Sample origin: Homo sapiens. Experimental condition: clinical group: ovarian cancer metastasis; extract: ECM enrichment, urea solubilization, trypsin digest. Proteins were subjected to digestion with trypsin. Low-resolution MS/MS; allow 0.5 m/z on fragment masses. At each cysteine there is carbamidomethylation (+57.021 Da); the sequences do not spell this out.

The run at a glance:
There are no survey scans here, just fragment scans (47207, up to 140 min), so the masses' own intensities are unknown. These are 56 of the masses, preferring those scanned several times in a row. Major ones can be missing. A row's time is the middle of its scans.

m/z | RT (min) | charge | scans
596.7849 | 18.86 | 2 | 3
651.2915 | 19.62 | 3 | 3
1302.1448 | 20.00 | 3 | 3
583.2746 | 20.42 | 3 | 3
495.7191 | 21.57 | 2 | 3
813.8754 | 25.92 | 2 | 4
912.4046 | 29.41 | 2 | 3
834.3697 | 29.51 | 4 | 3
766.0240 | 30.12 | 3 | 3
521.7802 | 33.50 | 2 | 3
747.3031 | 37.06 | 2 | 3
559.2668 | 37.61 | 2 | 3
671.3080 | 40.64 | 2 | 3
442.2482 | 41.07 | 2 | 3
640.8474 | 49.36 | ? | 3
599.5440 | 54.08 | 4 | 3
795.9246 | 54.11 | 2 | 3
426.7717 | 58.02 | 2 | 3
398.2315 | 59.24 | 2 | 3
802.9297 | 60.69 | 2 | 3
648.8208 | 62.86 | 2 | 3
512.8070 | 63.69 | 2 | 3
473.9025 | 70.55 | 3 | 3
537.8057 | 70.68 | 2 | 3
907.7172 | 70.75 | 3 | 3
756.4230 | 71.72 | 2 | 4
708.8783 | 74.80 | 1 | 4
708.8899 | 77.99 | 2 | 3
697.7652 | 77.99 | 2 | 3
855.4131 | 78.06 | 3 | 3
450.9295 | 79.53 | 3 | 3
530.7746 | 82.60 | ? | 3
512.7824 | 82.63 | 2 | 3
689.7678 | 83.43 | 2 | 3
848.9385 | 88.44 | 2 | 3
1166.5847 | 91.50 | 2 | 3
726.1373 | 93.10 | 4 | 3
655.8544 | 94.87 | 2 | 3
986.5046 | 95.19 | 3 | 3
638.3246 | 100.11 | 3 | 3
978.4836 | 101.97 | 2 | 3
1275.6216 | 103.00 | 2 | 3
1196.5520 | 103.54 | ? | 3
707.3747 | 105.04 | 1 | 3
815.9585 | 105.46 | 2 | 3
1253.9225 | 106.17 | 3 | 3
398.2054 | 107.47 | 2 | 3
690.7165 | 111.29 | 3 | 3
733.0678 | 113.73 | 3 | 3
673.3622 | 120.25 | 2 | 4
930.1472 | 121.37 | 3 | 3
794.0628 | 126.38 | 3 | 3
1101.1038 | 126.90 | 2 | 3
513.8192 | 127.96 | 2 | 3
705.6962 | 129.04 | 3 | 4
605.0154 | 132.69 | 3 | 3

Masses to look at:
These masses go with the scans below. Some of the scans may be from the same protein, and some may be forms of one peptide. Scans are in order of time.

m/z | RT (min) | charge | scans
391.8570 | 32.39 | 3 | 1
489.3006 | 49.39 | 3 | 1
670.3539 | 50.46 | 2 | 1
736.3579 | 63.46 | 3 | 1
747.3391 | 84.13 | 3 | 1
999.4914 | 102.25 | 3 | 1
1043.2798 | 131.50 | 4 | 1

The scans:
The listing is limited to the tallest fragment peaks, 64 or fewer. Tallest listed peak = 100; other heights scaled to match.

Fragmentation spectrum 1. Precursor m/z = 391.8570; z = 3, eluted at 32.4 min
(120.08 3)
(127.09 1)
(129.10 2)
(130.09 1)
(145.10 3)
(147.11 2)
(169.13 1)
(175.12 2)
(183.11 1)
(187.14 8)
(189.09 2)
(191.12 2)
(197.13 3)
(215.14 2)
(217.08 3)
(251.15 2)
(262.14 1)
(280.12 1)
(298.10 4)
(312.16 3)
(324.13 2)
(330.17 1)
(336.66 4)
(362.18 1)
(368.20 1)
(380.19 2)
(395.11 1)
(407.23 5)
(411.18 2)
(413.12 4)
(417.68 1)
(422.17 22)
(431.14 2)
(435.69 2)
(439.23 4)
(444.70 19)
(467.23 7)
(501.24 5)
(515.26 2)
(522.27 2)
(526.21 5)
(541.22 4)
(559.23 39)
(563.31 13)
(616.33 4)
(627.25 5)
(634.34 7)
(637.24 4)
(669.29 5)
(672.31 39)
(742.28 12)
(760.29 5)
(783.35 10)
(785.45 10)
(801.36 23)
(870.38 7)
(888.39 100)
Match: GM(ox)VPNTGQPEK
Estimated confidence: near certain
Assigned peaks:
(120.08 3) [?]
(127.09 1) [?]
(129.10 2) [y1-H2O]
(130.09 1) [?]
(145.10 3) [?]
(147.11 2) [?]
(169.13 1) [?]
(175.12 2) [?]
(183.11 1) [?]
(187.14 8) [y3++ or b2-H2O]
(189.09 2) [?]
(191.12 2) [?]
(197.13 3) [?]
(215.14 2) [?]
(217.08 3) [?]
(251.15 2) [?]
(262.14 1) [?]
(280.12 1) [?]
(298.10 4) [?]
(312.16 3) [?]
(324.13 2) [?]
(330.17 1) [?]
(336.66 4) [?]
(362.18 1) [?]
(368.20 1) [?]
(380.19 2) [?]
(395.11 1) [?]
(407.23 5) [?]
(411.18 2) [?]
(413.12 4) [?]
(417.68 1) [?]
(422.17 22) [?]
(431.14 2) [?]
(435.69 2) [?]
(439.23 4) [?]
(444.70 19) [?]
(467.23 7) [?]
(501.24 5) [y4]
(515.26 2) [?]
(522.27 2) [?]
(526.21 5) [?]
(541.22 4) [y5-NH3]
(559.23 39) [y10++]
(563.31 13) [?]
(616.33 4) [b6]
(627.25 5) [?]
(634.34 7) [?]
(637.24 4) [?]
(669.29 5) [?]
(672.31 39) [?]
(742.28 12) [?]
(760.29 5) [?]
(783.35 10) [b8-H2O]
(785.45 10) [?]
(801.36 23) [b8]
(870.38 7) [y8]
(888.39 100) [?]

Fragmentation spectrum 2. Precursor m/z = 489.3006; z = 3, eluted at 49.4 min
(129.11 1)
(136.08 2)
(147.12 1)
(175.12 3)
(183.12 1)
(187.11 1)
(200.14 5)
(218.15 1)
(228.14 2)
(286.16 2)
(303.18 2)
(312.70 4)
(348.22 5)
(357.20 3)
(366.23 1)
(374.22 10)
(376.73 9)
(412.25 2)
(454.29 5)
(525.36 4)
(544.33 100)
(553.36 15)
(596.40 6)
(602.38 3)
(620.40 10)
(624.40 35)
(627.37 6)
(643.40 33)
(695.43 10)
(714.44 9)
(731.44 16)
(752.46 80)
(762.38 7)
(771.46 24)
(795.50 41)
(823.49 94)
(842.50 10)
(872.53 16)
Match: RLAIQLGAQALLGAA
Estimated confidence: very likely
Assigned peaks:
(129.11 1) [?]
(136.08 2) [?]
(147.12 1) [?]
(175.12 3) [?]
(183.12 1) [?]
(187.11 1) [?]
(200.14 5) [y3-H2O]
(218.15 1) [?]
(228.14 2) [?]
(286.16 2) [?]
(303.18 2) [?]
(312.70 4) [?]
(348.22 5) [b6++]
(357.20 3) [?]
(366.23 1) [?]
(374.22 10) [?]
(376.73 9) [b7++]
(412.25 2) [?]
(454.29 5) [b4]
(525.36 4) [?]
(544.33 100) [?]
(553.36 15) [?]
(596.40 6) [?]
(602.38 3) [?]
(620.40 10) [?]
(624.40 35) [?]
(627.37 6) [?]
(643.40 33) [y7]
(695.43 10) [b6]
(714.44 9) [y8]
(731.44 16) [?]
(752.46 80) [b7]
(762.38 7) [?]
(771.46 24) [y9]
(795.50 41) [?]
(823.49 94) [b8]
(842.50 10) [?]
(872.53 16) [?]

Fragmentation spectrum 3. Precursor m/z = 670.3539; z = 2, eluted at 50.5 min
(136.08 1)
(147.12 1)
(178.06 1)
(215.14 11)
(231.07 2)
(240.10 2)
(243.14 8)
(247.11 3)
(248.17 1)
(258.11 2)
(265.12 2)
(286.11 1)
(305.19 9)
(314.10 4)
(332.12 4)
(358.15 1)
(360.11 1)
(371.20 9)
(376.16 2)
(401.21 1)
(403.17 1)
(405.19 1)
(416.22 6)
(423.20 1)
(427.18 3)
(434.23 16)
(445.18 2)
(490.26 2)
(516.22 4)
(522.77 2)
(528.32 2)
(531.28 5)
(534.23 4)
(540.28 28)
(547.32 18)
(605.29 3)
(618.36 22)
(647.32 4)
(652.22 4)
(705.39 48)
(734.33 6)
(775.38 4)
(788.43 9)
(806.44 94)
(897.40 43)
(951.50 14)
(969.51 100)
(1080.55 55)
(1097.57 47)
Match: (carb)-AKKYAMEQSIK
Estimated confidence: very likely
Assigned peaks:
(136.08 1) [imm(Y)]
(147.12 1) [y1]
(178.06 1) [?]
(215.14 11) [a2]
(231.07 2) [?]
(240.10 2) [?]
(243.14 8) [b2]
(247.11 3) [?]
(248.17 1) [?]
(258.11 2) [?]
(265.12 2) [?]
(286.11 1) [?]
(305.19 9) [?]
(314.10 4) [?]
(332.12 4) [?]
(358.15 1) [?]
(360.11 1) [?]
(371.20 9) [b3]
(376.16 2) [?]
(401.21 1) [?]
(403.17 1) [?]
(405.19 1) [?]
(416.22 6) [?]
(423.20 1) [?]
(427.18 3) [?]
(434.23 16) [?]
(445.18 2) [?]
(490.26 2) [?]
(516.22 4) [b4-H2O]
(522.77 2) [?]
(528.32 2) [?]
(531.28 5) [?]
(534.23 4) [b4]
(540.28 28) [y9-H2O++]
(547.32 18) [?]
(605.29 3) [b5]
(618.36 22) [?]
(647.32 4) [?]
(652.22 4) [?]
(705.39 48) [?]
(734.33 6) [?]
(775.38 4) [?]
(788.43 9) [y7-H2O]
(806.44 94) [y7]
(897.40 43) [?]
(951.50 14) [y8-H2O]
(969.51 100) [y8]
(1080.55 55) [b9]
(1097.57 47) [y9]

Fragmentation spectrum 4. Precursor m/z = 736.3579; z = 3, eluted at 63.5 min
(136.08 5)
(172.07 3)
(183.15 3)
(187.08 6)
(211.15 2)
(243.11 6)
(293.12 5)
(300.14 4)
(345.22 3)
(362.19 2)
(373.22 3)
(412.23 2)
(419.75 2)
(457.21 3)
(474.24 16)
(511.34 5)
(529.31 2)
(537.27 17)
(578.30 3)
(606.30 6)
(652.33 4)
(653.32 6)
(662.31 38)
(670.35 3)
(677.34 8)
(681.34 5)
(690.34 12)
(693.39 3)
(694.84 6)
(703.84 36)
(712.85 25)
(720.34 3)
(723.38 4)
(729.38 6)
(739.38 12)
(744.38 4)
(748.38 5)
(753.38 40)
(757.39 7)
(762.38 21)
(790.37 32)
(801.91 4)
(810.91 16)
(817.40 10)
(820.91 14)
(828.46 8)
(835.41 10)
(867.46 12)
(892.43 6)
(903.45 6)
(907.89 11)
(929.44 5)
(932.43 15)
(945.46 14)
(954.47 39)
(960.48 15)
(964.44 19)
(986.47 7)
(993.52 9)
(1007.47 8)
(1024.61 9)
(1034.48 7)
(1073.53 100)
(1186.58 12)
Match: none found

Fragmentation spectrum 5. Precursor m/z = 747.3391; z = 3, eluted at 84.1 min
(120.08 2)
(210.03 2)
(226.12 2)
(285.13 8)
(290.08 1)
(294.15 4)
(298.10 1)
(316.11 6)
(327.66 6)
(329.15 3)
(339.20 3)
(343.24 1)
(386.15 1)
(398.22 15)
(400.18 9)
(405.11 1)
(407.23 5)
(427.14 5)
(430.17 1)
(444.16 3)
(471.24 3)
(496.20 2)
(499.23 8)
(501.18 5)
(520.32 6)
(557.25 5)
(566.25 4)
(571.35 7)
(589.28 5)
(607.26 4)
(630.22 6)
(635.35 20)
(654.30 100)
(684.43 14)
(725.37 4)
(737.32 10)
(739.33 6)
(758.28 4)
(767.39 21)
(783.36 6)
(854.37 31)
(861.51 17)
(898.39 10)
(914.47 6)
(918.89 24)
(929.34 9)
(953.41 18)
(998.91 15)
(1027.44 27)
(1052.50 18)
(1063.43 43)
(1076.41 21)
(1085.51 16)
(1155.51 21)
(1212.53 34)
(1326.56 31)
Match: QEKISAAASDSGVESFDEGSSH picked at isotope +2
Estimated confidence: long shot
Assigned peaks:
(120.08 2) [imm(F)]
(210.03 2) [?]
(226.12 2) [?]
(285.13 8) [?]
(290.08 1) [?]
(294.15 4) [?]
(298.10 1) [?]
(316.11 6) [y6++]
(327.66 6) [?]
(329.15 3) [b6++]
(339.20 3) [?]
(343.24 1) [?]
(386.15 1) [b3]
(398.22 15) [?]
(400.18 9) [b8++]
(405.11 1) [?]
(407.23 5) [?]
(427.14 5) [?]
(430.17 1) [?]
(444.16 3) [?]
(471.24 3) [a4]
(496.20 2) [?]
(499.23 8) [b4]
(501.18 5) [b10++]
(520.32 6) [?]
(557.25 5) [?]
(566.25 4) [?]
(571.35 7) [?]
(589.28 5) [?]
(607.26 4) [?]
(630.22 6) [?]
(635.35 20) [?]
(654.30 100) [?]
(684.43 14) [?]
(725.37 4) [?]
(737.32 10) [?]
(739.33 6) [?]
(758.28 4) [?]
(767.39 21) [?]
(783.36 6) [?]
(854.37 31) [?]
(861.51 17) [y18-H2O++]
(898.39 10) [?]
(914.47 6) [?]
(918.89 24) [?]
(929.34 9) [?]
(953.41 18) [?]
(998.91 15) [b20++]
(1027.44 27) [?]
(1052.50 18) [?]
(1063.43 43) [?]
(1076.41 21) [y10-NH3]
(1085.51 16) [?]
(1155.51 21) [?]
(1212.53 34) [?]
(1326.56 31) [?]

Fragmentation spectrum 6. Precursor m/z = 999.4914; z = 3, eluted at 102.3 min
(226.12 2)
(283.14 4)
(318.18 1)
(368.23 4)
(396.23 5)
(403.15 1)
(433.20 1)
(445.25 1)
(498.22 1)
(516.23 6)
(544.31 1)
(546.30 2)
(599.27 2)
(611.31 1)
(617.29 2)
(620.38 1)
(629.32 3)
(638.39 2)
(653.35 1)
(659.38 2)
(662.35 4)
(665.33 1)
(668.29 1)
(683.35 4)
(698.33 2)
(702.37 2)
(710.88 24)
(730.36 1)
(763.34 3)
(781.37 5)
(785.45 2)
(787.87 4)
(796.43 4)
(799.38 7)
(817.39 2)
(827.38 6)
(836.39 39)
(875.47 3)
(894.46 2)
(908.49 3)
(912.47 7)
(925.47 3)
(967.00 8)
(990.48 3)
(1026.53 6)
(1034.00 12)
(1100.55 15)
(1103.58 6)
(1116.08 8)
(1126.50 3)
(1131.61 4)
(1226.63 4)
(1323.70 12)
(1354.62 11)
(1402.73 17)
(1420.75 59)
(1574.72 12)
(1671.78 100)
Match: TLKEPTDYLTLANN(deam)PETLGKIEDCMK picked at isotope +1
Estimated confidence: long shot
Close rivals: TLKEPTDYLTLANNPETLGKIEDCMK picked at isotope +2 (long shot); IMRDSPVIDGHNDLPWQLLDMFNNR (long shot)
Assigned peaks (first sequence):
(226.12 2) [?]
(283.14 4) [?]
(318.18 1) [?]
(368.23 4) [?]
(396.23 5) [?]
(403.15 1) [?]
(433.20 1) [?]
(445.25 1) [?]
(498.22 1) [?]
(516.23 6) [?]
(544.31 1) [?]
(546.30 2) [?]
(599.27 2) [?]
(611.31 1) [?]
(617.29 2) [?]
(620.38 1) [?]
(629.32 3) [?]
(638.39 2) [?]
(653.35 1) [?]
(659.38 2) [?]
(662.35 4) [y11++]
(665.33 1) [?]
(668.29 1) [?]
(683.35 4) [y18+++]
(698.33 2) [?]
(702.37 2) [?]
(710.88 24) [y12++]
(730.36 1) [?]
(763.34 3) [?]
(781.37 5) [?]
(785.45 2) [b7]
(787.87 4) [?]
(796.43 4) [?]
(799.38 7) [?]
(817.39 2) [?]
(827.38 6) [?]
(836.39 39) [?]
(875.47 3) [?]
(894.46 2) [?]
(908.49 3) [y16-H2O++]
(912.47 7) [?]
(925.47 3) [?]
(967.00 8) [?]
(990.48 3) [?]
(1026.53 6) [?]
(1034.00 12) [?]
(1100.55 15) [?]
(1103.58 6) [?]
(1116.08 8) [?]
(1126.50 3) [?]
(1131.61 4) [?]
(1226.63 4) [?]
(1323.70 12) [y11]
(1354.62 11) [?]
(1402.73 17) [y12-H2O]
(1420.75 59) [y12]
(1574.72 12) [?]
(1671.78 100) [?]

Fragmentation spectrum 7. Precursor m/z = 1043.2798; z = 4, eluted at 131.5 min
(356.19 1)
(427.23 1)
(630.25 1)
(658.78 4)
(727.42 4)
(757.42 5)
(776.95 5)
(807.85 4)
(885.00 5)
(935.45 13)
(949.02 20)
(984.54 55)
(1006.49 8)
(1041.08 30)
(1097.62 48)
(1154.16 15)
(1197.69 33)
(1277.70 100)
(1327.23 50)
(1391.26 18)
Match: VLCGEEQADADAGAQVCSLLLAQSEVRPQCLLLVLAN(deam)R picked at isotope +2
Estimated confidence: likely
Close rivals: VLCGEEQADADAGAQVCSLLLAQSEVRPQ(deam)CLLLVLANR picked at isotope +2 (long shot)
Assigned peaks (first sequence):
(356.19 1) [?]
(427.23 1) [?]
(630.25 1) [?]
(658.78 4) [b13++]
(727.42 4) [y12++]
(757.42 5) [?]
(776.95 5) [y13++]
(807.85 4) [b16++]
(885.00 5) [y15++]
(935.45 13) [?]
(949.02 20) [y16++]
(984.54 55) [y17++ or b9-H2O]
(1006.49 8) [?]
(1041.08 30) [y18++]
(1097.62 48) [y19++]
(1154.16 15) [y20++]
(1197.69 33) [y21++]
(1277.70 100) [y22++]
(1327.23 50) [y23++]
(1391.26 18) [y24++]

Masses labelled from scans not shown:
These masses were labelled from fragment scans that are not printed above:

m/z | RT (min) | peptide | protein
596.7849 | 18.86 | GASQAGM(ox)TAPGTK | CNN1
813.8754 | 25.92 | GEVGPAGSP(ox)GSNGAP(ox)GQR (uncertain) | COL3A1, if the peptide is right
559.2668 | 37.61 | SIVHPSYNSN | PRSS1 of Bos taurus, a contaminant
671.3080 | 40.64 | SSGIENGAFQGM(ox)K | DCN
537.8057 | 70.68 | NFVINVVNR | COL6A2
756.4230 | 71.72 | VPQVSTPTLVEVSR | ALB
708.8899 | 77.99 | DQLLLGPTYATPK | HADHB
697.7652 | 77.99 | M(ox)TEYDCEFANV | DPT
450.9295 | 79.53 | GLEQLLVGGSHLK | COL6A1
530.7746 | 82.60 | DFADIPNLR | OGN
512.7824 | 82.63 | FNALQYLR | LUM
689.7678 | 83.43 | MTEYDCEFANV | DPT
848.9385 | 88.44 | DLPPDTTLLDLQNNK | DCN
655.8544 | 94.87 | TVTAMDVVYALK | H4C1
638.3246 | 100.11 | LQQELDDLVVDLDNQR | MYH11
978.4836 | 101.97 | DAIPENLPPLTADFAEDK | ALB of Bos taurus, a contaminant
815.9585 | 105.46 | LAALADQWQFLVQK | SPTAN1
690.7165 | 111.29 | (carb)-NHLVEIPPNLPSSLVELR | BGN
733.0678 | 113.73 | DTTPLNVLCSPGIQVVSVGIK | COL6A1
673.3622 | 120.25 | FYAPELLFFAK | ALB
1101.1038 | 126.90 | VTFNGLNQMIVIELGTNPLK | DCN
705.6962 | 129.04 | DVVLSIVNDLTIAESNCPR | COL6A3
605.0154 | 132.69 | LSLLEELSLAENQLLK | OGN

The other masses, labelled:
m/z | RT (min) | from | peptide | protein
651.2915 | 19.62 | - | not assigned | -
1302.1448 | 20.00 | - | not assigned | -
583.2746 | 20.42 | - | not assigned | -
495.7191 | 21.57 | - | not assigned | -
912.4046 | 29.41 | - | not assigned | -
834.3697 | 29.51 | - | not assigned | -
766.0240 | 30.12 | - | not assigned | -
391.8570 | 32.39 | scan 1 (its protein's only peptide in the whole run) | GM(ox)VPNTGQPEK | ZSWIM3 (rests on one peptide)
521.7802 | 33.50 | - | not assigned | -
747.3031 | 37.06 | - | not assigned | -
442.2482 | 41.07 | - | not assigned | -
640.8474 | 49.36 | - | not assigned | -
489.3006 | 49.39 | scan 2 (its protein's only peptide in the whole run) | RLAIQLGAQALLGAA | PYCR2 (rests on one peptide)
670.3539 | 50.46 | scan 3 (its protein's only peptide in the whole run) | (carb)-AKKYAMEQSIK | PUF60 (rests on one peptide)
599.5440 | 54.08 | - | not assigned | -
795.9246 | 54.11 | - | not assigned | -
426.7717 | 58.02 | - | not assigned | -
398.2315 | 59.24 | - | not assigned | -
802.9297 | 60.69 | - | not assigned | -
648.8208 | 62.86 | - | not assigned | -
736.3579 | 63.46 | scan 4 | not assigned | -
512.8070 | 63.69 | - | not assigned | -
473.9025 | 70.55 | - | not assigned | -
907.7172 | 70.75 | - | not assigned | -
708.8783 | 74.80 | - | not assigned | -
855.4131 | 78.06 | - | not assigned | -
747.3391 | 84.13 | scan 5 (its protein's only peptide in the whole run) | QEKISAAASDSGVESFDEGSSH picked at isotope +2 (only a guess) | EPS8, if the peptide is right (rests on one peptide)
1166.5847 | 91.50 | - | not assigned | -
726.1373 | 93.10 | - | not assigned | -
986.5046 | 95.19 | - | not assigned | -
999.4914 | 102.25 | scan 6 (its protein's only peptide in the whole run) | TLKEPTDYLTLANN(deam)PETLGKIEDCMK picked at isotope +1 (only a guess) | DNAH5, if the peptide is right (rests on one peptide)
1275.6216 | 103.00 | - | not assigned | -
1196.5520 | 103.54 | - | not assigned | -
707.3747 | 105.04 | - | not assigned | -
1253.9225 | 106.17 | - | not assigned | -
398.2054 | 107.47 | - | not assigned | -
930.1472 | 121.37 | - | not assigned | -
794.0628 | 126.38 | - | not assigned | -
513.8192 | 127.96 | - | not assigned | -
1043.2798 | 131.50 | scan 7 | VLCGEEQADADAGAQVCSLLLAQSEVRPQCLLLVLAN(deam)R picked at isotope +2 (uncertain) | CD34